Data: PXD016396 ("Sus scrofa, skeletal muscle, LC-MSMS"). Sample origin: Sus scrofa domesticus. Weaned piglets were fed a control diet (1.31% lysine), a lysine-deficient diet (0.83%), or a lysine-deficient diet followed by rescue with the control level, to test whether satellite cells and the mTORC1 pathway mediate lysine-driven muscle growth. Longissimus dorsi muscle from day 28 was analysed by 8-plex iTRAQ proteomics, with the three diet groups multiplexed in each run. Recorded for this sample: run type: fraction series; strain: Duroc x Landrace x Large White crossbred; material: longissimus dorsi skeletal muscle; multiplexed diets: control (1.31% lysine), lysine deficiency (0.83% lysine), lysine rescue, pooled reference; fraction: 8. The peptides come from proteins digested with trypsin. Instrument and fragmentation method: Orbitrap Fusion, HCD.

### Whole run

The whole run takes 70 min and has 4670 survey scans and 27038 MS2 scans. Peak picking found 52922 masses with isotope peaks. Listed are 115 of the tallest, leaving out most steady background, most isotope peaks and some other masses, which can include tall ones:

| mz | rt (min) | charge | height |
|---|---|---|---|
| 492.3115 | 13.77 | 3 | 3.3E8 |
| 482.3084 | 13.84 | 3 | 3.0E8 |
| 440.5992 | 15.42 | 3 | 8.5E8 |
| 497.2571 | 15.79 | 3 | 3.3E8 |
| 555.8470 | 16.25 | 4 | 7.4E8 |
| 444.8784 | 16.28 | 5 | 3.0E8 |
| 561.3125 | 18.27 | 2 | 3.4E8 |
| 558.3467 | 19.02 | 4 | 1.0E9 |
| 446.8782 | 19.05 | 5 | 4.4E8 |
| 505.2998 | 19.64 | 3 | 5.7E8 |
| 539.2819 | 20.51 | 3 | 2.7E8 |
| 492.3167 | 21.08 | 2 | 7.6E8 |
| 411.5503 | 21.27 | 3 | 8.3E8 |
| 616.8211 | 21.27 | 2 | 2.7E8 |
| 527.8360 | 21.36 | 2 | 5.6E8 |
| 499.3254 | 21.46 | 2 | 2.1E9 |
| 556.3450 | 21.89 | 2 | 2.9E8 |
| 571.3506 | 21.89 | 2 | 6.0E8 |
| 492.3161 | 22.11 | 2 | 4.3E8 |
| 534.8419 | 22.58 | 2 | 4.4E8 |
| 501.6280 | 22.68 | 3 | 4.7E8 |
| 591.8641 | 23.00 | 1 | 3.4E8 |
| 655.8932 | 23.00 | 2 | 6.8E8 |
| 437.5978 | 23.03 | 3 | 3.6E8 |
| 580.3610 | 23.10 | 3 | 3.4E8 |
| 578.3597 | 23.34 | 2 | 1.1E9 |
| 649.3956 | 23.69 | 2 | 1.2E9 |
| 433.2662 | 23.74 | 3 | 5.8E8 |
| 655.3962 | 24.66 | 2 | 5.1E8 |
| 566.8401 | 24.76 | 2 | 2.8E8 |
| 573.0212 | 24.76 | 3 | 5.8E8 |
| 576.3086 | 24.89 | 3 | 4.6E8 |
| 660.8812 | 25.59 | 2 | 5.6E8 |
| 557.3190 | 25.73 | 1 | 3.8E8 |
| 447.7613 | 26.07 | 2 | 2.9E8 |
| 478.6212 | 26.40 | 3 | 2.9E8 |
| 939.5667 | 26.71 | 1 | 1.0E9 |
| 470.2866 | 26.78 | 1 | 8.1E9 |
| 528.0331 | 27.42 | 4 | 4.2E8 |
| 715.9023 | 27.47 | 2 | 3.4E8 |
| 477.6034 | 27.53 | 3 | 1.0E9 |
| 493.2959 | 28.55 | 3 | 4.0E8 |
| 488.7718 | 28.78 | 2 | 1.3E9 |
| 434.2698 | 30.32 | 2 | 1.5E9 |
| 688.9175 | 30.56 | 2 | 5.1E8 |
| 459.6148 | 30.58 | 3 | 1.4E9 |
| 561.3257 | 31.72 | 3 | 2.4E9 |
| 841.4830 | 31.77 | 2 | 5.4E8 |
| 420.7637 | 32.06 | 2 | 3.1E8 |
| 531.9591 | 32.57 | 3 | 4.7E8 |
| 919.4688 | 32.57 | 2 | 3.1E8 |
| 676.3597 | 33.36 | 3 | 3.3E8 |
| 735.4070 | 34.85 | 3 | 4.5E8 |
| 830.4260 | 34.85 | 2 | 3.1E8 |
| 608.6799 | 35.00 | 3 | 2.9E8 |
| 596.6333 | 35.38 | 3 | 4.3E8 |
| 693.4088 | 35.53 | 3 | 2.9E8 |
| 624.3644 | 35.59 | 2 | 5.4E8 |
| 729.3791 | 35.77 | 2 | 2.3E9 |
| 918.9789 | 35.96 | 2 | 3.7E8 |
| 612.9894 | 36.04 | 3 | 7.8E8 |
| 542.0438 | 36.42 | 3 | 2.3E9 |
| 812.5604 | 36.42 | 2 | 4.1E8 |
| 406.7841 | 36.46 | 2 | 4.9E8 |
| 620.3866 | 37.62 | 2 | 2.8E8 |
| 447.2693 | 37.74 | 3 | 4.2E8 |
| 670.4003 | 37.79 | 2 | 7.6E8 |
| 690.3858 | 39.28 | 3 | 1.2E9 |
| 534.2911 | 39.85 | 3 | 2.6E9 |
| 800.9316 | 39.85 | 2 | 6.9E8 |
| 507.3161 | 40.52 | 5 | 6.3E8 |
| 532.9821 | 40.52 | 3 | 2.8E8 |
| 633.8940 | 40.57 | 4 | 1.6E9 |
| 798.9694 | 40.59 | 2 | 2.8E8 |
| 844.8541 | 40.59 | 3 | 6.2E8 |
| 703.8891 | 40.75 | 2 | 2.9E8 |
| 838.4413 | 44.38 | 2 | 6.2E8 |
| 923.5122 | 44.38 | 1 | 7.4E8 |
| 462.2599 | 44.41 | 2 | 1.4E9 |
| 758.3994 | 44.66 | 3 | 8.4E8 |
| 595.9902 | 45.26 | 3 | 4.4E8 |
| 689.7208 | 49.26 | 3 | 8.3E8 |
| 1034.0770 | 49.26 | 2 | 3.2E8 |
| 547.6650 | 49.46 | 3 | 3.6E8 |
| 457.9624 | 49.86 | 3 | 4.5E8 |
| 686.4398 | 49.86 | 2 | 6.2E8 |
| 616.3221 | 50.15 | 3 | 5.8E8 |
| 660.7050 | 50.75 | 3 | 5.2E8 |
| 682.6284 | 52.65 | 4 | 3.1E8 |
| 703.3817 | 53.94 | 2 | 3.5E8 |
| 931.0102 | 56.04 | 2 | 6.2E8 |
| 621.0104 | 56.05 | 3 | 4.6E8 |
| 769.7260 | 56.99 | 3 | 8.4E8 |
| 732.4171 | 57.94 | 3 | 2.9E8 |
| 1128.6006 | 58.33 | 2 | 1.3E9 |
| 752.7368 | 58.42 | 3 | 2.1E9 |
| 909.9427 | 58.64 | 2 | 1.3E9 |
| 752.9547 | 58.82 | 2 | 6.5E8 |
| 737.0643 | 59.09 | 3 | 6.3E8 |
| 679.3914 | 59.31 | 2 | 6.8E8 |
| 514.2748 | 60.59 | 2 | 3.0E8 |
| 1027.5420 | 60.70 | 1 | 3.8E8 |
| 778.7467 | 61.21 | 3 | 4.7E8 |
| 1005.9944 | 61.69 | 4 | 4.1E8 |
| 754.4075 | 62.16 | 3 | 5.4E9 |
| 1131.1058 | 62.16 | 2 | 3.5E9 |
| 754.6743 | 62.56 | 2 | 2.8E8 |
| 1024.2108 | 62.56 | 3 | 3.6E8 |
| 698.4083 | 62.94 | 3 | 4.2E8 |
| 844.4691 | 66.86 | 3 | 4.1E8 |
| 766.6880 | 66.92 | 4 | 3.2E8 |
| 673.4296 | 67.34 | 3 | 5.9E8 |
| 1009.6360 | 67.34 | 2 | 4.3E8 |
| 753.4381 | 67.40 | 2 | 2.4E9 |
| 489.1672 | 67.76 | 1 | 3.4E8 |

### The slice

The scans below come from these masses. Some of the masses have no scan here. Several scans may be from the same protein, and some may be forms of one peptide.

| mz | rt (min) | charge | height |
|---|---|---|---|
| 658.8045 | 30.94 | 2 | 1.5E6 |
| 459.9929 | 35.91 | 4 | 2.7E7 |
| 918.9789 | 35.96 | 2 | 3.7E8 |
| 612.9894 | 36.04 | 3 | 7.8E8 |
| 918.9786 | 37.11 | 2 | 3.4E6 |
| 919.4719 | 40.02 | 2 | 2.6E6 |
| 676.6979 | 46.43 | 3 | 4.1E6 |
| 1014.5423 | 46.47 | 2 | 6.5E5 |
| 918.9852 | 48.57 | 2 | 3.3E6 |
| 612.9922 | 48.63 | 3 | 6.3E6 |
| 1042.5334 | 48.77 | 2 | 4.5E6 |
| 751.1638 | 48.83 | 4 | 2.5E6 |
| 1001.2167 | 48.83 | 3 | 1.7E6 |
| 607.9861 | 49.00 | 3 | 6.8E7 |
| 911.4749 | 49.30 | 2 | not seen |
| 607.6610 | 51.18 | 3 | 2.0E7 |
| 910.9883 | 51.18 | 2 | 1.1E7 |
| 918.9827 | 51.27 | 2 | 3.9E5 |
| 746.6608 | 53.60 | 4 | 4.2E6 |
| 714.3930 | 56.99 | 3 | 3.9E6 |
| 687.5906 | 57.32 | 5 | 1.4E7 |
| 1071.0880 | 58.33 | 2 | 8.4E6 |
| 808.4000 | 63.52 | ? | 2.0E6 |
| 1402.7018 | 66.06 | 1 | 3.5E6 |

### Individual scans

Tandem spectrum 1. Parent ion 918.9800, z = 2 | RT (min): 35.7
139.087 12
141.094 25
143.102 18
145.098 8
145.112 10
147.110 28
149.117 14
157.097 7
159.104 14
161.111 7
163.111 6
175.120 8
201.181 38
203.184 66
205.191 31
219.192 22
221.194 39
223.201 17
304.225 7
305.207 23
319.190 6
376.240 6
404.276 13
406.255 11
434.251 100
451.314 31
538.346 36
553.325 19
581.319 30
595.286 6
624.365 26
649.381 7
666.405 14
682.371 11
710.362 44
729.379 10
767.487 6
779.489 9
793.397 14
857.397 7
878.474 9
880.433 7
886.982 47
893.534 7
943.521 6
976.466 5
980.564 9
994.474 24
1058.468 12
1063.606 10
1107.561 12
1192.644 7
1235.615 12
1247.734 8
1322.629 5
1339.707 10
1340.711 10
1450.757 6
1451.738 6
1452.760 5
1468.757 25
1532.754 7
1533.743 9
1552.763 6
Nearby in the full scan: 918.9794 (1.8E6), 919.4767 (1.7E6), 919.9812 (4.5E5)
Call: [iTRAQ8plex]-EFEM[Oxidation]SNLQSK[iTRAQ8plex] (prob. 99%)
Source protein: Myosin-1 (MYH1, Q9TV61) (or a close relative)
Fragment ions: 406.26 a1 | 434.25 b1 | 451.31 y1 | 538.35 y2 | 553.33 a2 | 581.32 b2 | 649.38 y3-NH3 | 666.41 y3 | 682.37 a3 | 710.36 b3 | 779.49 y4 | 793.40 b4-CH4SO | 857.40 b4 | 880.43 b5-CH4SO | 886.98 prec-CH4SO++ | 893.53 y5 | 980.56 y6 | 994.47 b6-CH4SO | 1058.47 b6 | 1063.61 y7-CH4SO | 1107.56 b7-CH4SO | 1192.64 y8-CH4SO | 1235.62 b8-CH4SO | 1339.71 y9-CH4SO | 1340.71 y9-CH4SO iso1

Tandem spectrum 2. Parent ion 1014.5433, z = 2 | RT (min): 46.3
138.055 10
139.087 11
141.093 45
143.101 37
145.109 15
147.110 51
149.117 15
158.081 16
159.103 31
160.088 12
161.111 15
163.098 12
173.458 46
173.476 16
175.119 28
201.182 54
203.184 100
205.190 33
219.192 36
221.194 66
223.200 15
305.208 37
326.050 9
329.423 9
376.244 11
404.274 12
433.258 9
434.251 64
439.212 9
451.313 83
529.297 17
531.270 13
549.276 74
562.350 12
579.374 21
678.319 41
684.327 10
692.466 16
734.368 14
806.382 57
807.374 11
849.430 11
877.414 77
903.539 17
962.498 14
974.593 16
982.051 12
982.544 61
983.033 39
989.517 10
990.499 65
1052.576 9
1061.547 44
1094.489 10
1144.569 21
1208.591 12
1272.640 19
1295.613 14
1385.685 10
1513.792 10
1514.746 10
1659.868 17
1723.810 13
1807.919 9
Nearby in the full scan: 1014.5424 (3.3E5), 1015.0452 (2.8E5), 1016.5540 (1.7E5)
Call: [iTRAQ8plex]-EDEQALAM[Oxidation]QLQK[iTRAQ8plex] (prob. 99%)
Source protein: Myosin-1 (MYH1, Q9TV61) (or a close relative)
Fragment ions: 434.25 b1 | 451.31 y1 | 531.27 b2-H2O | 549.28 b2 | 562.35 y2-NH3 | 579.37 y2 | 678.32 b3 | 692.47 y3 | 806.38 b4 | 877.41 b5 | 974.59 y6-CH4SO | 982.54 prec-CH4SO++ | 990.50 b6 | 1061.55 b7 | 1144.57 b8-CH4SO | 1208.59 b8

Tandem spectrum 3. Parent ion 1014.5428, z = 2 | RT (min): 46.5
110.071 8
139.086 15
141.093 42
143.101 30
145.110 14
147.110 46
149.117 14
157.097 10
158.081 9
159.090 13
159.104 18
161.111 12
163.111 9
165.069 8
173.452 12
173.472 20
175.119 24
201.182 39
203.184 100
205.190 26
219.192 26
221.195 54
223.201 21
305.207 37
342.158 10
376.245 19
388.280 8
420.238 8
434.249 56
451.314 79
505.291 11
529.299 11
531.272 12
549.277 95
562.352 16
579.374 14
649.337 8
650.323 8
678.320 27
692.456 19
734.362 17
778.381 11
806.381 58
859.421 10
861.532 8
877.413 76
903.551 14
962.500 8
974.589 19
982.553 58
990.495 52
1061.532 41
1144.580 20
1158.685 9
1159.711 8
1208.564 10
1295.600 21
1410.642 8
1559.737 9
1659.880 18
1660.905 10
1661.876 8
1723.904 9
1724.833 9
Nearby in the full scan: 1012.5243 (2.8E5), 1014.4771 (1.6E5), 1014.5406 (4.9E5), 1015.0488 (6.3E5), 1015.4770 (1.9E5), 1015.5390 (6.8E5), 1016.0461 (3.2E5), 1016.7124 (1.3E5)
Same precursor as scan 2 and at about the same time. The peaks in common include scan 2's b3, b4, b5, b6, b7, y1, y2 and y3.
Call: [iTRAQ8plex]-EDEQALAM[Oxidation]QLQK[iTRAQ8plex] (prob. 99%)
Source protein: Myosin-1 (MYH1, Q9TV61) (or a close relative)
Fragment ions: 305.21 whole tag | 434.25 b1 | 451.31 y1 | 531.27 b2-H2O | 549.28 b2 | 562.35 y2-NH3 | 579.37 y2 | 650.32 a3 | 678.32 b3 | 692.46 y3 | 778.38 a4 | 806.38 b4 | 877.41 b5 | 903.55 y5-CH4SO | 962.50 a6 | 974.59 y6-CH4SO | 990.50 b6 | 1061.53 b7 | 1208.56 b8 | 1559.74 b11-H2O

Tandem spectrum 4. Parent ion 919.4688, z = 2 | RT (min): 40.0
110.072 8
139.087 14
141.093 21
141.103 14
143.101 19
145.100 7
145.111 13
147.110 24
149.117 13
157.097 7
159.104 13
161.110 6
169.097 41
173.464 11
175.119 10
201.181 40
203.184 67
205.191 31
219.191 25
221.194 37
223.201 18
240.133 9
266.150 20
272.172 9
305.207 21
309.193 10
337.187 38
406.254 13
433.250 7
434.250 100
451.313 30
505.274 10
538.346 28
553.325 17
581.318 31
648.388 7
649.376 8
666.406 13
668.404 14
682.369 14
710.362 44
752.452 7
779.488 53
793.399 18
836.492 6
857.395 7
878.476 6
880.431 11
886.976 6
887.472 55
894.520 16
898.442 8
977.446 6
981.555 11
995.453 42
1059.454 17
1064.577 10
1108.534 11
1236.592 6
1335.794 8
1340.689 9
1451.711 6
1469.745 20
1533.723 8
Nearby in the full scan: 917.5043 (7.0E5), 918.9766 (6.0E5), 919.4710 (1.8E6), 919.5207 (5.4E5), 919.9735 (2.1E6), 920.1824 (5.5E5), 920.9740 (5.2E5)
Against scan 1, the neutral mass is about 0.98 Da heavier. Recurring here: that scan's b1, b2, b3, b4, y1, y2, y3 and y4. Shifted by that mass: that scan's b6 to 1059.45, y5 to 894.52, y6 to 981.56.
Call: [iTRAQ8plex]-EFEM[Oxidation]SN[Deamidated]LQSK[iTRAQ8plex] (prob. 99%)
Source protein: Myosin-1 (MYH1, Q9TV61) (or a close relative)
Fragment ions: 406.25 a1 | 434.25 b1 | 451.31 y1 | 538.35 y2 | 553.33 a2 | 581.32 b2 | 648.39 y3-H2O | 649.38 y3-NH3 | 666.41 y3 | 682.37 a3 | 710.36 b3 | 779.49 y4 | 793.40 b4-CH4SO | 857.40 b4 | 880.43 b5-CH4SO | 887.47 prec-CH4SO++ | 894.52 y5 | 981.56 y6 | 995.45 b6-CH4SO | 1059.45 b6 | 1064.58 y7-CH4SO | 1108.53 b7-CH4SO | 1236.59 b8-CH4SO | 1340.69 y9-CH4SO

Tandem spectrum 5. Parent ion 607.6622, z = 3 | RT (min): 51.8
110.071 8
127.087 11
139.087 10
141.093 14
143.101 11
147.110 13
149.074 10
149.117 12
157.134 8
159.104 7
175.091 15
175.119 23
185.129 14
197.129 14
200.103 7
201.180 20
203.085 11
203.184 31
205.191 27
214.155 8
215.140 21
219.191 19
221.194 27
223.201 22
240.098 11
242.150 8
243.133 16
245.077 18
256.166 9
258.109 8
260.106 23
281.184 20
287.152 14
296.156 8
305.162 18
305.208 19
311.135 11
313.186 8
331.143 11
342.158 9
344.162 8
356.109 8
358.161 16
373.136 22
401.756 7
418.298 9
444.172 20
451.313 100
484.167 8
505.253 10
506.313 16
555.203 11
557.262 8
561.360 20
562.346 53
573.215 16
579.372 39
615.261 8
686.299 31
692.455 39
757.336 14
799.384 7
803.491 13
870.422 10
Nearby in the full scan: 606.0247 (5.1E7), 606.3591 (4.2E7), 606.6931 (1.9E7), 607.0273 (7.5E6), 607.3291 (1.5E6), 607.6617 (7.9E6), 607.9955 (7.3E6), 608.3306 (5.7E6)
Compared with scan 3, this peptide measures about 207.11 Da lighter. Shared peaks include scan 3's y1, y2 and y3.
Call: IEDEQALAMQLQK[iTRAQ8plex] (prob. 99%)
Source protein: Myosin-1 (MYH1, Q9TV61) (or a close relative)
Fragment ions: 215.14 a2 | 243.13 b2 | 256.17 int. ALA | 313.19 int. QAL | 331.14 int. AMQ | 358.16 b3 | 373.14 int. DEQ | 444.17 int. DEQA | 451.31 y1 | 562.35 y2-NH3 | 579.37 y2 | 615.26 b5 | 686.30 b6 | 692.46 y3 | 799.38 b7 | 803.49 y4-NH3 | 870.42 b8

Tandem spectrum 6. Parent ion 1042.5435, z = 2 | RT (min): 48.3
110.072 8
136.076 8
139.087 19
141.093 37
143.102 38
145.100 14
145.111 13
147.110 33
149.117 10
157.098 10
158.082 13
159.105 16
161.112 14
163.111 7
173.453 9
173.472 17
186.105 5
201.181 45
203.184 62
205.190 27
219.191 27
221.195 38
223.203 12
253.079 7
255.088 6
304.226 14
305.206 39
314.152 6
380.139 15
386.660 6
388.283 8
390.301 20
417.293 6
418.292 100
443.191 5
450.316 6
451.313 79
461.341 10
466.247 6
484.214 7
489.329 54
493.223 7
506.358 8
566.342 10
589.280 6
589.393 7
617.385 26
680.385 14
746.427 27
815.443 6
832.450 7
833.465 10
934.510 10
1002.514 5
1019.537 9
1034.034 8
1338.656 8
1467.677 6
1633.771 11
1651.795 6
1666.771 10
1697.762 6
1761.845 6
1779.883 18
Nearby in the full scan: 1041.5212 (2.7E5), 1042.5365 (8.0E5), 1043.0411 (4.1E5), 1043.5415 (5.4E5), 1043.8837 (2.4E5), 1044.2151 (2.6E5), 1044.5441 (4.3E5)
Call: no confident match

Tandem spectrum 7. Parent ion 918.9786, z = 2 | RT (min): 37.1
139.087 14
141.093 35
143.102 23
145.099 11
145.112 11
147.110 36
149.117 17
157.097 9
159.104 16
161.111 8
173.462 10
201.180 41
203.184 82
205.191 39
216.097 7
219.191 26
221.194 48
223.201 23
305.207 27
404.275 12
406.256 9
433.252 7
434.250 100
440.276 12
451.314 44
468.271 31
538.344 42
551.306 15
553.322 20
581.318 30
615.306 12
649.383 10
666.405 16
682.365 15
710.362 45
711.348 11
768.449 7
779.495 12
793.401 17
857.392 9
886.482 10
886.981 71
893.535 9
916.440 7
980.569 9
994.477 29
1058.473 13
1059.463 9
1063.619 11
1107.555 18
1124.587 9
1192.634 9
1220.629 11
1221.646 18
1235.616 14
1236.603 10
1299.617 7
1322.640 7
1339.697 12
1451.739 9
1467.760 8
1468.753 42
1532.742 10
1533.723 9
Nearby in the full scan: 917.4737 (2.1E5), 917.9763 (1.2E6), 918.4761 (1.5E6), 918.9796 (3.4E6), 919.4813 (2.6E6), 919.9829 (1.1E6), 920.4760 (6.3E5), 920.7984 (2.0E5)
The same precursor as scan 1. Recurring here: that scan's b4, b6, y1, y2, y3, y4, y5 and y6.
Call: [iTRAQ8plex]-EFEM[Oxidation]SNLQSK[iTRAQ8plex] (prob. 99%)
Source protein: Myosin-1 (MYH1, Q9TV61) (or a close relative)
Fragment ions: 406.26 a1 | 434.25 b1 | 451.31 y1 | 538.34 y2 | 553.32 a2 | 581.32 b2 | 649.38 y3-NH3 | 666.41 y3 | 682.37 a3 | 710.36 b3 | 779.50 y4 | 793.40 b4-CH4SO | 857.39 b4 | 886.98 prec-CH4SO++ | 893.54 y5 | 980.57 y6 | 994.48 b6-CH4SO | 1058.47 b6 | 1107.56 b7-CH4SO | 1192.63 y8-CH4SO | 1235.62 b8-CH4SO | 1299.62 b8 | 1322.64 b9-CH4SO

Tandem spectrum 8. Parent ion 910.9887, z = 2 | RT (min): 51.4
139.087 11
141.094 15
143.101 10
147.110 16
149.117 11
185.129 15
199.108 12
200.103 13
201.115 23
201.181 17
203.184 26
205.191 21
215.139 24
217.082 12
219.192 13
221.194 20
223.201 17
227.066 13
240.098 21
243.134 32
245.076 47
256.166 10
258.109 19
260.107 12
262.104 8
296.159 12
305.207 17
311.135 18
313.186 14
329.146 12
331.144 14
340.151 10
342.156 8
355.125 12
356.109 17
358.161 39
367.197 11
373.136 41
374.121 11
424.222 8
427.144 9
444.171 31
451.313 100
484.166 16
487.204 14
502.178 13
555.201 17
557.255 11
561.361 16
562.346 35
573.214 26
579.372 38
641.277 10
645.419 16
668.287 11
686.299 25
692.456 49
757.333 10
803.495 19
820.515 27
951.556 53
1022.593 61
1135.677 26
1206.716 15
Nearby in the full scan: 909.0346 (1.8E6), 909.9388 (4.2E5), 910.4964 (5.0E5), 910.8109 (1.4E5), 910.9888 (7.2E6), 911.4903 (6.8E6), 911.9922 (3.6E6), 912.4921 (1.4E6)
The same neutral mass as scan 5, at another charge and at about the same time. Recurring here: that scan's b2, b3, b6, y1, y2 and y3.
Call: IEDEQALAMQLQK[iTRAQ8plex] (prob. 99%)
Source protein: Myosin-1 (MYH1, Q9TV61) (or a close relative)
Fragment ions: 185.13 int. AL | 200.10 int. QA | 215.14 a2 | 217.08 int. ED-CO | 227.07 int. ED-H2O | 240.10 int. EQ-H2O | 243.13 b2 | 245.08 int. ED | 256.17 int. ALA | 258.11 int. EQ | 260.11 int. MQ | 311.14 int. EQA-H2O | 313.19 int. QAL | 329.15 int. EQA | 331.14 int. AMQ | 340.15 b3-H2O | 355.13 int. DEQ-H2O | 356.11 int. EDE-H2O | 358.16 b3 | 373.14 int. DEQ | 374.12 int. EDE | 444.17 int. DEQA | 451.31 y1 | 487.20 b4 | 502.18 int. EDEQ | 561.36 y2-H2O | 562.35 y2-NH3 | 579.37 y2 | 668.29 b6-H2O | 686.30 b6 | 692.46 y3 | 803.50 y4-NH3 | 820.52 y4 | 951.56 y5 | 1022.59 y6 | 1135.68 y7 | 1206.72 y8

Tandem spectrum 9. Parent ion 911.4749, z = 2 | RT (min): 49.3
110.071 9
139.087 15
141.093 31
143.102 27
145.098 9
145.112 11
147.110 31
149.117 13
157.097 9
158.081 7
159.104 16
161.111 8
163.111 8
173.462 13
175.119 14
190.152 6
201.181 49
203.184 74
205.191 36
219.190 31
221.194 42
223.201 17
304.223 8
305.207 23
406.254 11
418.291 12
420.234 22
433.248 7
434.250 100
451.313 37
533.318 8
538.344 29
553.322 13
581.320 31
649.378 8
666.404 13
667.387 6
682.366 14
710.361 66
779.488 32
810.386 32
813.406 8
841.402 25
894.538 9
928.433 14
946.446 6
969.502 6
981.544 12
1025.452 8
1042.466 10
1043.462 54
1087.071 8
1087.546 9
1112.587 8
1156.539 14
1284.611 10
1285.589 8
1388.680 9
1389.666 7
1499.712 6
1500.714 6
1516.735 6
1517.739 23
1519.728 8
Relative to scan 4, this peptide measures about 15.99 Da lighter. Recurring here: that scan's b1, b2, b3, y1, y2, y3, y4 and y6. Shifted by that mass: that scan's b4 to 841.40, b6 to 1043.46.
Call: [iTRAQ8plex]-EFEMSN[Deamidated]LQSK[iTRAQ8plex] (prob. 99%)
Source protein: Myosin-1 (MYH1, Q9TV61) (or a close relative)
Fragment ions: 406.25 a1 | 434.25 b1 | 451.31 y1 | 538.34 y2 | 553.32 a2 | 581.32 b2 | 649.38 y3-NH3 | 666.40 y3 | 682.37 a3 | 710.36 b3 | 779.49 y4 | 813.41 a4 | 841.40 b4 | 928.43 b5 | 981.54 y6 | 1025.45 b6-H2O | 1043.46 b6 | 1112.59 y7 | 1156.54 b7 | 1284.61 b8 | 1388.68 y9

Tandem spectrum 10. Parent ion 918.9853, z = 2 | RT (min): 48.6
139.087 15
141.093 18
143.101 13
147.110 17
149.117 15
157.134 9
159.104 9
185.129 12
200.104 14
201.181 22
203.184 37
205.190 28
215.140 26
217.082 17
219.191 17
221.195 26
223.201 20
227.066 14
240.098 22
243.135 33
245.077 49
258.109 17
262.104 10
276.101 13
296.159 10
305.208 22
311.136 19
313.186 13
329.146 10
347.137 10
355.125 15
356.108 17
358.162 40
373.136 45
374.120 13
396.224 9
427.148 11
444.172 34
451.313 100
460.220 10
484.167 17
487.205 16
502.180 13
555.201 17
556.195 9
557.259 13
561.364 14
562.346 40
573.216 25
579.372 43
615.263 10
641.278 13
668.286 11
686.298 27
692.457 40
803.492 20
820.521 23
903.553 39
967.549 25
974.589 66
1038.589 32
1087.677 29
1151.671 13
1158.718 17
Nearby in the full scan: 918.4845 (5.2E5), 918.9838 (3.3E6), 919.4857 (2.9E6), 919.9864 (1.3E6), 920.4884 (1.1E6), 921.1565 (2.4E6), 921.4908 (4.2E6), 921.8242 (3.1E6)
Relative to scan 5, the neutral mass is about 15.99 Da heavier. The peaks in common include scan 5's b2, b3, b5, b6, y1, y2 and y3.
Call: IEDEQALAM[Oxidation]QLQK[iTRAQ8plex] (prob. 99%)
Source protein: Myosin-1 (MYH1, Q9TV61) (or a close relative)
Fragment ions: 215.14 a2 | 243.14 b2 | 311.14 int. EQA-H2O | 313.19 int. QAL | 329.15 int. EQA | 347.14 int. AM[Oxidation]Q | 355.13 int. DEQ-H2O | 356.11 int. EDE-H2O | 358.16 b3 | 373.14 int. DEQ | 374.12 int. EDE | 444.17 int. DEQA | 451.31 y1 | 460.22 int. LAM[Oxidation]Q | 487.21 b4 | 502.18 int. EDEQ | 561.36 y2-H2O | 562.35 y2-NH3 | 579.37 y2 | 615.26 b5 | 668.29 b6-H2O | 686.30 b6 | 692.46 y3 | 803.49 y4-NH3 | 820.52 y4 | 903.55 y5-CH4SO | 967.55 y5 | 974.59 y6-CH4SO | 1038.59 y6 | 1087.68 y7-CH4SO | 1151.67 y7 | 1158.72 y8-CH4SO

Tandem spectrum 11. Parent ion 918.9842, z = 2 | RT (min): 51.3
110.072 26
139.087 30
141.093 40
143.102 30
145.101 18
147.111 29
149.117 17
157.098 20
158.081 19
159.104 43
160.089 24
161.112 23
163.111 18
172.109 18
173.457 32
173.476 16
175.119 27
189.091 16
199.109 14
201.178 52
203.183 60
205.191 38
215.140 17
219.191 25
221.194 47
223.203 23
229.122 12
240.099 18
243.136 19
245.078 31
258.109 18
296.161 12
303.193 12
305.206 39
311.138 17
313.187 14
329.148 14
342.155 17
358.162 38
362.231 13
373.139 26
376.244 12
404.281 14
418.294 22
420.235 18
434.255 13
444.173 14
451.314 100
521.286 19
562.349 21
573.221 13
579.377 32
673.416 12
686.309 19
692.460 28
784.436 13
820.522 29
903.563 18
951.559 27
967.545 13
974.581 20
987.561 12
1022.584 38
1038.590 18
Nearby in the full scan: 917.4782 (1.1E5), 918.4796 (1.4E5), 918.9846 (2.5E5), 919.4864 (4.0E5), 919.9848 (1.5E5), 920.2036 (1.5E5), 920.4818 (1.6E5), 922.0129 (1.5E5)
Same precursor as scan 10, but 3 min later. The peaks in common include that scan's b3, b6, y1, y2, y3, y4, y5 and y6.
Call: IEDEQALAM[Oxidation]QLQK[iTRAQ8plex] (prob. 99%)
Source protein: Myosin-1 (MYH1, Q9TV61) (or a close relative)
Fragment ions: 215.14 a2 | 243.14 b2 | 311.14 int. EQA-H2O | 313.19 int. QAL | 329.15 int. EQA | 358.16 b3 | 444.17 int. DEQA | 451.31 y1 | 562.35 y2-NH3 | 579.38 y2 | 686.31 b6 | 692.46 y3 | 820.52 y4 | 903.56 y5-CH4SO | 967.55 y5 | 1038.59 y6

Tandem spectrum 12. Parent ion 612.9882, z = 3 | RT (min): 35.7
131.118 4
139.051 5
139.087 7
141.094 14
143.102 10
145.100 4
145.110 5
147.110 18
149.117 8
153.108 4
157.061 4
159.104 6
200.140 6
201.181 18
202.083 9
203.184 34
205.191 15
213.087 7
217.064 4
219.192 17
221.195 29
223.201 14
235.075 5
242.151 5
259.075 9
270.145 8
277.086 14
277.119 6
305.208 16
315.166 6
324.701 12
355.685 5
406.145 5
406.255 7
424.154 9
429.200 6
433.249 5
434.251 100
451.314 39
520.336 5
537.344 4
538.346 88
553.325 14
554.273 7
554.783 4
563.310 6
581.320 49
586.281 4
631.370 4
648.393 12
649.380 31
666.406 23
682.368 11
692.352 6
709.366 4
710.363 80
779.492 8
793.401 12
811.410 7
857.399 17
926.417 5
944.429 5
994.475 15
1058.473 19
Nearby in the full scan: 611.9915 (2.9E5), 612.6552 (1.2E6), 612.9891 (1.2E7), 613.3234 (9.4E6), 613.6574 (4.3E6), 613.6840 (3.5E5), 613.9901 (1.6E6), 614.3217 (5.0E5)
Same neutral mass as scan 7, at another charge. Shared peaks include scan 7's b2, b3, b4, b6, y1, y2, y3 and y4.
Call: [iTRAQ8plex]-EFEM[Oxidation]SNLQSK[iTRAQ8plex] (prob. 99%)
Source protein: Myosin-1 (MYH1, Q9TV61) (or a close relative)
Fragment ions: 202.08 int. SN | 217.06 int. M[Oxidation]S-H2O | 235.08 int. M[Oxidation]S | 242.15 int. LQ | 259.08 int. EM[Oxidation]-H2O | 277.09 int. EM[Oxidation] | 277.12 int. FE | 315.17 int. SNL | 324.70 y3-H2O++ | 406.26 a1 | 424.15 int. FEM[Oxidation] | 434.25 b1 | 451.31 y1 | 520.34 y2-H2O | 538.35 y2 | 553.33 a2 | 563.31 b2-H2O | 581.32 b2 | 648.39 y3-H2O | 649.38 y3-NH3 | 666.41 y3 | 682.37 a3 | 692.35 b3-H2O | 710.36 b3 | 779.49 y4 | 793.40 b4-CH4SO | 857.40 b4 | 926.42 b5-H2O | 944.43 b5 | 994.48 b6-CH4SO | 1058.47 b6

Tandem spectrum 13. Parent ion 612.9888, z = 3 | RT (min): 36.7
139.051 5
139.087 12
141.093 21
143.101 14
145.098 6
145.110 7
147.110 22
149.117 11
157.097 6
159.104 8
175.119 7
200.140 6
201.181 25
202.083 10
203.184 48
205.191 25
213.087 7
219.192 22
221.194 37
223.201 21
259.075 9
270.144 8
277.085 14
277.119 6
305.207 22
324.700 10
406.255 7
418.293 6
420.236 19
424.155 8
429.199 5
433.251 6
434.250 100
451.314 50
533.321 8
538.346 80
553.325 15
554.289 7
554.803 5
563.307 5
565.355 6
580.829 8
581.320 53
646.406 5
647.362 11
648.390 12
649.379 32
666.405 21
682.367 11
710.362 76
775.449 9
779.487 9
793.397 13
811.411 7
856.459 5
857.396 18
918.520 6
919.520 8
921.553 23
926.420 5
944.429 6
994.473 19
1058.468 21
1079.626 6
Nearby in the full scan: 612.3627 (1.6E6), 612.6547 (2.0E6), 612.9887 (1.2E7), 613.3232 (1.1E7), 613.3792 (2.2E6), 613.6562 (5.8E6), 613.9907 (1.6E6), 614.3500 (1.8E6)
The same neutral mass as scan 1, at another charge. The peaks in common include scan 1's b2, b3, b4, b6, y1, y2, y3 and y4.
Call: [iTRAQ8plex]-EFEM[Oxidation]SNLQSK[iTRAQ8plex] (prob. 99%)
Source protein: Myosin-1 (MYH1, Q9TV61) (or a close relative)
Fragment ions: 202.08 int. SN | 259.08 int. EM[Oxidation]-H2O | 277.09 int. EM[Oxidation] | 277.12 int. FE | 324.70 y3-H2O++ | 406.26 a1 | 434.25 b1 | 451.31 y1 | 538.35 y2 | 553.33 a2 | 563.31 b2-H2O | 581.32 b2 | 648.39 y3-H2O | 649.38 y3-NH3 | 666.41 y3 | 682.37 a3 | 710.36 b3 | 779.49 y4 | 793.40 b4-CH4SO | 857.40 b4 | 926.42 b5-H2O | 944.43 b5 | 994.47 b6-CH4SO | 1058.47 b6

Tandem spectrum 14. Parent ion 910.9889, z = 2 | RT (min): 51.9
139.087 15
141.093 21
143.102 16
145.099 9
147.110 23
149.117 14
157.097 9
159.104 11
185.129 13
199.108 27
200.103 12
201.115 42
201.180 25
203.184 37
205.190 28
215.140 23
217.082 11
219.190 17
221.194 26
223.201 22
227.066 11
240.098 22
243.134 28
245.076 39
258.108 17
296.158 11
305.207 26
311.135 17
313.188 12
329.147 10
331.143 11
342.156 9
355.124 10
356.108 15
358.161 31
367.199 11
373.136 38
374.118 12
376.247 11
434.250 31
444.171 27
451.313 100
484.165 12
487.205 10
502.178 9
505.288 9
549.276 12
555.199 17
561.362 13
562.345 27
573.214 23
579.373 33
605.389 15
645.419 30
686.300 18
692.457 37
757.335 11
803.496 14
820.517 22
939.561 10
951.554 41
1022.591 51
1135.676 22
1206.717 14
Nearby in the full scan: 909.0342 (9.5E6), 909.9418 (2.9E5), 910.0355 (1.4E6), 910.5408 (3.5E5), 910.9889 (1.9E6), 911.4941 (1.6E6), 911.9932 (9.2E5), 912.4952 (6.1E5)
The same precursor as scan 8 and at about the same time. Shared peaks include that scan's y1, y2, y3, y4, y5, y6, y7 and y8.
Call: IEDEQALAMQLQK[iTRAQ8plex] (prob. 99%)
Source protein: Myosin-1 (MYH1, Q9TV61) (or a close relative)
Fragment ions: 215.14 a2 | 243.13 b2 | 311.14 int. EQA-H2O | 313.19 int. QAL | 329.15 int. EQA | 331.14 int. AMQ | 355.12 int. DEQ-H2O | 356.11 int. EDE-H2O | 358.16 b3 | 373.14 int. DEQ | 374.12 int. EDE | 444.17 int. DEQA | 451.31 y1 | 487.21 b4 | 502.18 int. EDEQ | 561.36 y2-H2O | 562.35 y2-NH3 | 579.37 y2 | 686.30 b6 | 692.46 y3 | 803.50 y4-NH3 | 820.52 y4 | 951.55 y5 | 1022.59 y6 | 1135.68 y7 | 1206.72 y8

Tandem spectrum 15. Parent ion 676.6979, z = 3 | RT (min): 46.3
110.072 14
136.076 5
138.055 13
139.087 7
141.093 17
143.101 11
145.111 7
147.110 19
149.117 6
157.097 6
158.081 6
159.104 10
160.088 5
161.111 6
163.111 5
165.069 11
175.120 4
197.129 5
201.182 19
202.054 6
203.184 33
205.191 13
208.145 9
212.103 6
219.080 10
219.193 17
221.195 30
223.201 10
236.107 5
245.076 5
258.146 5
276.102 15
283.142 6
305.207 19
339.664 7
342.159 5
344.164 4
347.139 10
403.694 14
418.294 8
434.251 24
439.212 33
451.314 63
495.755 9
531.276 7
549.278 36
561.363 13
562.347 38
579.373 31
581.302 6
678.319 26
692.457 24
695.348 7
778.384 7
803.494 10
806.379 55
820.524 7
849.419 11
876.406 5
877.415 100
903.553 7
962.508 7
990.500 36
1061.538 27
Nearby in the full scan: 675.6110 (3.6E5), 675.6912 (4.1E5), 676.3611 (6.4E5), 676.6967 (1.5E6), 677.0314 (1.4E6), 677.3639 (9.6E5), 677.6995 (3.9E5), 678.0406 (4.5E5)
Same neutral mass as scan 2, in a different charge state and at about the same time. Shared peaks include scan 2's b3, b4, b5, b6, b7, y1, y2 and y3.
Call: [iTRAQ8plex]-EDEQALAM[Oxidation]QLQK[iTRAQ8plex] (prob. 99%)
Source protein: Myosin-1 (MYH1, Q9TV61) (or a close relative)
Fragment ions: 219.08 int. AM[Oxidation] | 245.08 int. DE | 276.10 int. M[Oxidation]Q | 347.14 int. AM[Oxidation]Q | 434.25 b1 | 451.31 y1 | 531.28 b2-H2O | 549.28 b2 | 561.36 y2-H2O | 562.35 y2-NH3 | 579.37 y2 | 678.32 b3 | 692.46 y3 | 778.38 a4 | 803.49 y4-NH3 | 806.38 b4 | 820.52 y4 | 849.42 a5 | 877.42 b5 | 903.55 y5-CH4SO | 962.51 a6 | 990.50 b6 | 1061.54 b7

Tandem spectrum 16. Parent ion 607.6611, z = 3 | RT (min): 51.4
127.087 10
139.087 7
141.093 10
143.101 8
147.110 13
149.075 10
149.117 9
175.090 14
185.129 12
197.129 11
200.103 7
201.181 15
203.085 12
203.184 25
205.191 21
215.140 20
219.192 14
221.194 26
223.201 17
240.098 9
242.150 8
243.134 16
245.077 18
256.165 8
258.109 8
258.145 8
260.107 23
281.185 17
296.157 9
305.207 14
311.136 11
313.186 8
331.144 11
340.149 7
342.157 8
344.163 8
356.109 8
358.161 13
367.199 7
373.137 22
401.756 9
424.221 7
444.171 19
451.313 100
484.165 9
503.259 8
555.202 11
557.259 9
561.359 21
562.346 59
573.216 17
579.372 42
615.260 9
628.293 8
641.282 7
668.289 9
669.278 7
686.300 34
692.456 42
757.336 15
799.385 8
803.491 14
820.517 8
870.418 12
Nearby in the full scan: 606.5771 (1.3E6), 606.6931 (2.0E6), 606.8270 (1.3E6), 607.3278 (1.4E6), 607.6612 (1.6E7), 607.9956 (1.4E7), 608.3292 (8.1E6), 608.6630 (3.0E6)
The same neutral mass as scan 8, at another charge and at about the same time. The peaks in common include that scan's b2, b3, b6, y1, y2, y3 and y4.
Call: IEDEQALAMQLQK[iTRAQ8plex] (prob. 99%)
Source protein: Myosin-1 (MYH1, Q9TV61) (or a close relative)
Fragment ions: 175.09 int. AM-CO | 185.13 int. AL | 200.10 int. QA | 203.09 int. AM | 215.14 a2 | 240.10 int. EQ-H2O | 242.15 int. QL | 243.13 b2 | 245.08 int. ED | 256.17 int. ALA | 258.11 int. EQ | 260.11 int. MQ | 313.19 int. QAL | 331.14 int. AMQ | 340.15 b3-H2O | 358.16 b3 | 373.14 int. DEQ | 444.17 int. DEQA | 451.31 y1 | 562.35 y2-NH3 | 579.37 y2 | 615.26 b5 | 668.29 b6-H2O | 669.28 b6-NH3 | 686.30 b6 | 692.46 y3 | 799.39 b7 | 803.49 y4-NH3 | 820.52 y4 | 870.42 b8

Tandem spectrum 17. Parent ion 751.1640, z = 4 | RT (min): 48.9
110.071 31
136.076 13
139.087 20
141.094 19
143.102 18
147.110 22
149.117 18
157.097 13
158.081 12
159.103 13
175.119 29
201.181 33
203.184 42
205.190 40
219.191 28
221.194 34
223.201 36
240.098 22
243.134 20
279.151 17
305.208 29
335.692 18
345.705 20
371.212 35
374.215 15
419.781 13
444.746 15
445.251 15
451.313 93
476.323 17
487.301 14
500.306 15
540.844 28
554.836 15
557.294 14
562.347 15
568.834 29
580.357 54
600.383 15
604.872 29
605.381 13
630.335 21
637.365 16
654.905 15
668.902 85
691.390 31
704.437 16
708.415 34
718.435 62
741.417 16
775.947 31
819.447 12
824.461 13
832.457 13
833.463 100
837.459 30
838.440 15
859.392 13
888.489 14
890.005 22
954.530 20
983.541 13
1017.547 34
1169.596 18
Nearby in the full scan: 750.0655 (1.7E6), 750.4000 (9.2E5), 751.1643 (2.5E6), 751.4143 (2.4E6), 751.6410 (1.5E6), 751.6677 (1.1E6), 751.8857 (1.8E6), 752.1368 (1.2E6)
Call: [iTRAQ8plex]-TK[iTRAQ8plex]LEQQVDDLEGSLEQEK[iTRAQ8plex] (prob. 99%)
Source protein: Myosin-1 (MYH1, Q9TV61) (or a close relative)
Fragment ions: 243.13 int. LE | 345.71 y3-H2O++ | 419.78 b2++ | 451.31 y1 | 476.32 b3++ | 540.84 b4++ | 562.35 y2-H2O | 580.36 y2 | 604.87 b5++ | 668.90 b6++ | 691.39 y3-NH3 | 708.42 y3 | 718.44 b7++ | 775.95 b8++ | 819.45 y4-H2O | 824.46 b9-H2O++ | 833.46 b9++ | 837.46 y4 | 890.01 b10++ | 954.53 b11++ | 1017.55 b13-H2O++

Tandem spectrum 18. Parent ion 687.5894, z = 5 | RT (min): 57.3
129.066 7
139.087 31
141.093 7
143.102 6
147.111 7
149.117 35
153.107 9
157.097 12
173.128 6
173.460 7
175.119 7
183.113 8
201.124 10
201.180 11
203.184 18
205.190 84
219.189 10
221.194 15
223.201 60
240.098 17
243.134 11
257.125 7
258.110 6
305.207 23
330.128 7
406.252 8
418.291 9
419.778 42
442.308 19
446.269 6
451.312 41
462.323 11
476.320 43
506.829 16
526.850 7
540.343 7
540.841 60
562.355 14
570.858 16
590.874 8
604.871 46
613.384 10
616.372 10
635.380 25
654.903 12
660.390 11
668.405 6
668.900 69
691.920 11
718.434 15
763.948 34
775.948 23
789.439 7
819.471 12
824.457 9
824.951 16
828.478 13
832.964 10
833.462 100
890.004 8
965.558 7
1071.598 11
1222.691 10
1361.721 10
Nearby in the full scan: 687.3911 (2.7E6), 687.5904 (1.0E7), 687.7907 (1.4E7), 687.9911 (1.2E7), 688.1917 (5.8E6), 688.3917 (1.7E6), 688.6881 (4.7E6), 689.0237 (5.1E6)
Against scan 17, this peptide measures about 432.28 Da heavier. Shared peaks include that scan's b4++, b5++, b6++, b7++, b8++, b9++, b10++ and y1.
Call: [iTRAQ8plex]-TK[iTRAQ8plex]LEQQVDDLEGSLEQEK[iTRAQ8plex]K[iTRAQ8plex] (prob. 99%)
Source protein: Myosin-1 (MYH1, Q9TV61) (or a close relative)
Fragment ions: 330.13 int. VDD | 406.25 b1 | 419.78 b2++ | 442.31 y2++ | 451.31 y1 | 476.32 b3++ | 506.83 y3++ | 540.84 b4++ | 570.86 y4++ | 604.87 b5++ | 635.38 y5++ | 660.39 b6-NH3++ | 668.90 b6++ | 691.92 y6++ | 718.43 b7++ | 763.95 y8++ | 775.95 b8++ | 819.47 y9-H2O++ | 824.46 b9-H2O++ | 824.95 b9-NH3++ | 828.48 y9++ | 833.46 b9++ | 890.00 b10++

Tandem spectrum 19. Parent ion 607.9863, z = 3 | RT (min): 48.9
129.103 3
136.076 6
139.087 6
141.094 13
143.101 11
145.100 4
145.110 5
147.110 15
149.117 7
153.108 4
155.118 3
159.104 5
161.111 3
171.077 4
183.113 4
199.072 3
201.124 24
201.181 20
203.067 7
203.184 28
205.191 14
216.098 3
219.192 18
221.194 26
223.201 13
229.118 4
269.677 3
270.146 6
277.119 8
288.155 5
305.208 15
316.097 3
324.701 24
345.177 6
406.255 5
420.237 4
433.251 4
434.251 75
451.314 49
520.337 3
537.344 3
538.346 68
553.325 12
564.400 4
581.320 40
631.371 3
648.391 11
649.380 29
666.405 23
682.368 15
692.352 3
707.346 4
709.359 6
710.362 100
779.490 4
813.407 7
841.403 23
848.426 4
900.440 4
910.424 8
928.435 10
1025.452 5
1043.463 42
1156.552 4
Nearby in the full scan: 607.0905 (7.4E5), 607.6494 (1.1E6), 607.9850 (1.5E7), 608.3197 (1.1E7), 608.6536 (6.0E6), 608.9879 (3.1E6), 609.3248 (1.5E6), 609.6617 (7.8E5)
Same neutral mass as scan 9, in a different charge state and at about the same time. The peaks in common include that scan's b4, b5, b6, b7, y1, y2, y3 and y4.
Call: [iTRAQ8plex]-EFEMSN[Deamidated]LQSK[iTRAQ8plex] (prob. 99%)
Source protein: Myosin-1 (MYH1, Q9TV61) (or a close relative)
Fragment ions: 201.12 int. N[Deamidated]L-CO | 203.07 int. SN[Deamidated] | 216.10 int. QS | 229.12 int. N[Deamidated]L | 269.68 y2++ | 277.12 int. FE | 324.70 y3-H2O++ | 406.26 a1 | 434.25 b1 | 451.31 y1 | 520.34 y2-H2O | 538.35 y2 | 553.33 a2 | 581.32 b2 | 648.39 y3-H2O | 649.38 y3-NH3 | 666.41 y3 | 682.37 a3 | 692.35 b3-H2O | 710.36 b3 | 779.49 y4 | 813.41 a4 | 841.40 b4 | 900.44 a5 | 910.42 b5-H2O | 928.44 b5 | 1025.45 b6-H2O | 1043.46 b6 | 1156.55 b7

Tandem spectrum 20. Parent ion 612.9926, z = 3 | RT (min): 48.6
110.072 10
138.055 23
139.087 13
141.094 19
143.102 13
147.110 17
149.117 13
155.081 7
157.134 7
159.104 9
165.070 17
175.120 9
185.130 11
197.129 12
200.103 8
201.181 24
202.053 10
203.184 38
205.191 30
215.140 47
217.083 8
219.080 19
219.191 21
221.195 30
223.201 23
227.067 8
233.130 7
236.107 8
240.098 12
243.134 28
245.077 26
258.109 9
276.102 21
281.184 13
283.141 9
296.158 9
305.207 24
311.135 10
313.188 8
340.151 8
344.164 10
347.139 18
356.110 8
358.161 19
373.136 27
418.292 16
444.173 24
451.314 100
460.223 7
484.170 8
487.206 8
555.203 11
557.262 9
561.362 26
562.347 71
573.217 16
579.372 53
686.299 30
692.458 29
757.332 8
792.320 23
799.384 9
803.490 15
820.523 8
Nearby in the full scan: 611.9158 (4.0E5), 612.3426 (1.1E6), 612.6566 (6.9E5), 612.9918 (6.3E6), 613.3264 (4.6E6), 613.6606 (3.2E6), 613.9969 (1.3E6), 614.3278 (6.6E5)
The same neutral mass as scan 10, at another charge and at about the same time. Recurring here: scan 10's b2, b3, b4, b6, y1, y2, y3 and y4.
Call: IEDEQALAM[Oxidation]QLQK[iTRAQ8plex] (prob. 99%)
Source protein: Myosin-1 (MYH1, Q9TV61) (or a close relative)
Fragment ions: 215.14 a2 | 243.13 b2 | 313.19 int. QAL | 340.15 b3-H2O | 347.14 int. AM[Oxidation]Q | 358.16 b3 | 373.14 int. DEQ | 444.17 int. DEQA | 451.31 y1 | 460.22 int. LAM[Oxidation]Q | 487.21 b4 | 561.36 y2-H2O | 562.35 y2-NH3 | 579.37 y2 | 686.30 b6 | 692.46 y3 | 799.38 b7 | 803.49 y4-NH3 | 820.52 y4

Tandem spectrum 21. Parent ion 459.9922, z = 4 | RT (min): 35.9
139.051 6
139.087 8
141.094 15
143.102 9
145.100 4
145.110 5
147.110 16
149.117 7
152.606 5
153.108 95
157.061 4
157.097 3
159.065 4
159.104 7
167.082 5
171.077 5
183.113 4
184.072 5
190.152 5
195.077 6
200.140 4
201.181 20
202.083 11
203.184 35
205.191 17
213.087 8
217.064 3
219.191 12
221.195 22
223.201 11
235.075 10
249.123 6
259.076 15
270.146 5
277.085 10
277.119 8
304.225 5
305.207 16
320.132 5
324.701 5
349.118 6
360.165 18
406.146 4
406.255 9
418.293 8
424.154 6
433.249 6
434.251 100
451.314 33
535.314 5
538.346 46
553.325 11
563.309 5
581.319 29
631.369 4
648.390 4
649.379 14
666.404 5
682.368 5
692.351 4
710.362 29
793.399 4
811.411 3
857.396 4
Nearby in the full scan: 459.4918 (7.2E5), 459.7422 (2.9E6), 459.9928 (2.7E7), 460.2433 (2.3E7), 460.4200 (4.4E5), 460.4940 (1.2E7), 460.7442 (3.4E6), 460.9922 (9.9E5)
The same neutral mass as scan 7, at another charge. Recurring here: that scan's b1, b2, b3, b4, y1, y2 and y3.
Call: [iTRAQ8plex]-EFEM[Oxidation]SNLQSK[iTRAQ8plex] (prob. 99%)
Source protein: Myosin-1 (MYH1, Q9TV61) (or a close relative)
Fragment ions: 324.70 y3-H2O++ | 349.12 int. M[Oxidation]SN | 406.26 a1 | 434.25 b1 | 451.31 y1 | 538.35 y2 | 553.33 a2 | 563.31 b2-H2O | 581.32 b2 | 648.39 y3-H2O | 649.38 y3-NH3 | 666.40 y3 | 682.37 a3 | 692.35 b3-H2O | 710.36 b3 | 793.40 b4-CH4SO | 857.40 b4

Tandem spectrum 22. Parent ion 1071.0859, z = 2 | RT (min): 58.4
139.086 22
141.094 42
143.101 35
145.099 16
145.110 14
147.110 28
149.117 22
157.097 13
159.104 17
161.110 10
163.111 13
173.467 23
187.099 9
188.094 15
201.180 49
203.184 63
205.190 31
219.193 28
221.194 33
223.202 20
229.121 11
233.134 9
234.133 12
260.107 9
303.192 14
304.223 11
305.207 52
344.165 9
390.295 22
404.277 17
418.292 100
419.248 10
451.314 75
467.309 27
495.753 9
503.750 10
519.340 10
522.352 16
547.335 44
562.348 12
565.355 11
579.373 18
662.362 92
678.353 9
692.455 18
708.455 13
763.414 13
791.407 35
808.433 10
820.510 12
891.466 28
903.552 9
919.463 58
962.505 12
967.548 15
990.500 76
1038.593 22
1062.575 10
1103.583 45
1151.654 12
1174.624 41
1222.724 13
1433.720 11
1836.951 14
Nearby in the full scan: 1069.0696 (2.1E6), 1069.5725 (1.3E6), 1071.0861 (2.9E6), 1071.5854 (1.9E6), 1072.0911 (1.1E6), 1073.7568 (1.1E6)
Compared with scan 10, this peptide measures about 304.20 Da heavier. The peaks in common include that scan's y1, y2, y3, y4, y5, y6 and y7. Shifted by that mass: that scan's b2 to 547.34, b3 to 662.36, b4 to 791.41, b5 to 919.46, b6 to 990.50.
Call: [iTRAQ8plex]-IEDEQALAM[Oxidation]QLQK[iTRAQ8plex] (prob. 99%)
Source protein: Myosin-1 (MYH1, Q9TV61) (or a close relative)
Fragment ions: 390.30 a1 | 418.29 b1 | 451.31 y1 | 519.34 a2 | 547.34 b2 | 562.35 y2-NH3 | 579.37 y2 | 662.36 b3 | 692.46 y3 | 763.41 a4 | 791.41 b4 | 820.51 y4 | 891.47 a5 | 903.55 y5-CH4SO | 919.46 b5 | 962.51 a6 | 967.55 y5 | 990.50 b6 | 1038.59 y6 | 1062.58 prec-NH3++ | 1103.58 b7 | 1151.65 y7 | 1174.62 b8 | 1222.72 y8

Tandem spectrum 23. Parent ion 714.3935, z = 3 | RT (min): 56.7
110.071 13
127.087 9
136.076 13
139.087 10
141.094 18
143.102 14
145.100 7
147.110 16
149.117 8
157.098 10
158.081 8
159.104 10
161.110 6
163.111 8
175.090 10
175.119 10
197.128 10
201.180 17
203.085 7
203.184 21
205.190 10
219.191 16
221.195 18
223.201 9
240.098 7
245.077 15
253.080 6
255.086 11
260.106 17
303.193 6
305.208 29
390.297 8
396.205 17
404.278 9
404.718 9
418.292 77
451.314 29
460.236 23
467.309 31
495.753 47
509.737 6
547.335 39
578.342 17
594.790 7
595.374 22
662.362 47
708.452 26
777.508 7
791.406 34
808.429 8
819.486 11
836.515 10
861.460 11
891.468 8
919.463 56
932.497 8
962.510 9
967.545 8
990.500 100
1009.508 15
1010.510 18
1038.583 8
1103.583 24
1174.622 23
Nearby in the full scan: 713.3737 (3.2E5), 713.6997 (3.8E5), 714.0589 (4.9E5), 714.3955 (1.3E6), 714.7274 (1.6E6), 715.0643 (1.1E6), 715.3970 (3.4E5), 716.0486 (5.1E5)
Same neutral mass as scan 22, at another charge, but 2 min earlier. Recurring here: scan 22's b4, b5, b6, b7, b8, y1, y5 and y6.
Call: [iTRAQ8plex]-IEDEQALAM[Oxidation]QLQK[iTRAQ8plex] (prob. 99%)
Source protein: Myosin-1 (MYH1, Q9TV61) (or a close relative)
Fragment ions: 390.30 a1 | 418.29 b1 | 451.31 y1 | 547.34 b2 | 662.36 b3 | 791.41 b4 | 891.47 a5 | 919.46 b5 | 967.55 y5 | 990.50 b6 | 1038.58 y6 | 1103.58 b7 | 1174.62 b8

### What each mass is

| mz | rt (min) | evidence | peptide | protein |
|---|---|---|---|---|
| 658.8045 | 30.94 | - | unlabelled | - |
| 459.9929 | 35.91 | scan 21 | [iTRAQ8plex]-EFEM[Oxidation]SNLQSK[iTRAQ8plex] | MYH1 (or a close relative) |
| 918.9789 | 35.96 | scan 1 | [iTRAQ8plex]-EFEM[Oxidation]SNLQSK[iTRAQ8plex] | MYH1 (or a close relative) |
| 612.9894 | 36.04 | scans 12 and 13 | [iTRAQ8plex]-EFEM[Oxidation]SNLQSK[iTRAQ8plex] | MYH1 (or a close relative) |
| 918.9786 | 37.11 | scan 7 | [iTRAQ8plex]-EFEM[Oxidation]SNLQSK[iTRAQ8plex] | MYH1 (or a close relative) |
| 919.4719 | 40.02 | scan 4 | [iTRAQ8plex]-EFEM[Oxidation]SN[Deamidated]LQSK[iTRAQ8plex] | MYH1 (or a close relative) |
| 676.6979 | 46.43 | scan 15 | [iTRAQ8plex]-EDEQALAM[Oxidation]QLQK[iTRAQ8plex] | MYH1 (or a close relative) |
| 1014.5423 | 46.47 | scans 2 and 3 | [iTRAQ8plex]-EDEQALAM[Oxidation]QLQK[iTRAQ8plex] | MYH1 (or a close relative) |
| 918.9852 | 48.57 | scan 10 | IEDEQALAM[Oxidation]QLQK[iTRAQ8plex] | MYH1 (or a close relative) |
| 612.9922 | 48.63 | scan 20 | IEDEQALAM[Oxidation]QLQK[iTRAQ8plex] | MYH1 (or a close relative) |
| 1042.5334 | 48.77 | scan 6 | unlabelled | - |
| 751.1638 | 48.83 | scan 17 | [iTRAQ8plex]-TK[iTRAQ8plex]LEQQVDDLEGSLEQEK[iTRAQ8plex] | MYH1 (or a close relative) |
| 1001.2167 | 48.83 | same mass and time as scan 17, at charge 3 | [iTRAQ8plex]-TK[iTRAQ8plex]LEQQVDDLEGSLEQEK[iTRAQ8plex] | MYH1 (or a close relative) |
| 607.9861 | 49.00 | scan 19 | [iTRAQ8plex]-EFEMSN[Deamidated]LQSK[iTRAQ8plex] | MYH1 (or a close relative) |
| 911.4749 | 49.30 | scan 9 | [iTRAQ8plex]-EFEMSN[Deamidated]LQSK[iTRAQ8plex] | MYH1 (or a close relative) |
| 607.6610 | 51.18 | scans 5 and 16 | IEDEQALAMQLQK[iTRAQ8plex] | MYH1 (or a close relative) |
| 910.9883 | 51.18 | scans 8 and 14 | IEDEQALAMQLQK[iTRAQ8plex] | MYH1 (or a close relative) |
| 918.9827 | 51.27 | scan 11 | IEDEQALAM[Oxidation]QLQK[iTRAQ8plex] | MYH1 (or a close relative) |
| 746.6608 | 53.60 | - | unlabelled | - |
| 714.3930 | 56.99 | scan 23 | [iTRAQ8plex]-IEDEQALAM[Oxidation]QLQK[iTRAQ8plex] | MYH1 (or a close relative) |
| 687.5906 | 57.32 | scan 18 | [iTRAQ8plex]-TK[iTRAQ8plex]LEQQVDDLEGSLEQEK[iTRAQ8plex]K[iTRAQ8plex] | MYH1 (or a close relative) |
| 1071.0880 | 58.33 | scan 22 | [iTRAQ8plex]-IEDEQALAM[Oxidation]QLQK[iTRAQ8plex] | MYH1 (or a close relative) |
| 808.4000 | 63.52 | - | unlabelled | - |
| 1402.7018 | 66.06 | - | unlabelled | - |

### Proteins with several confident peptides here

- Scans 1, 2, 3, 4, 5, 7, 8, 9, 10, 11, 12, 13, 14, 15, 16, 17, 18, 19, 20, 21, 22 and 23: 5 peptides of Myosin-1 (MYH1, Q9TV61). These scans cover residues 1029-1047 and 1088-1110 of its 1939 residues. Each could also come from a close relative.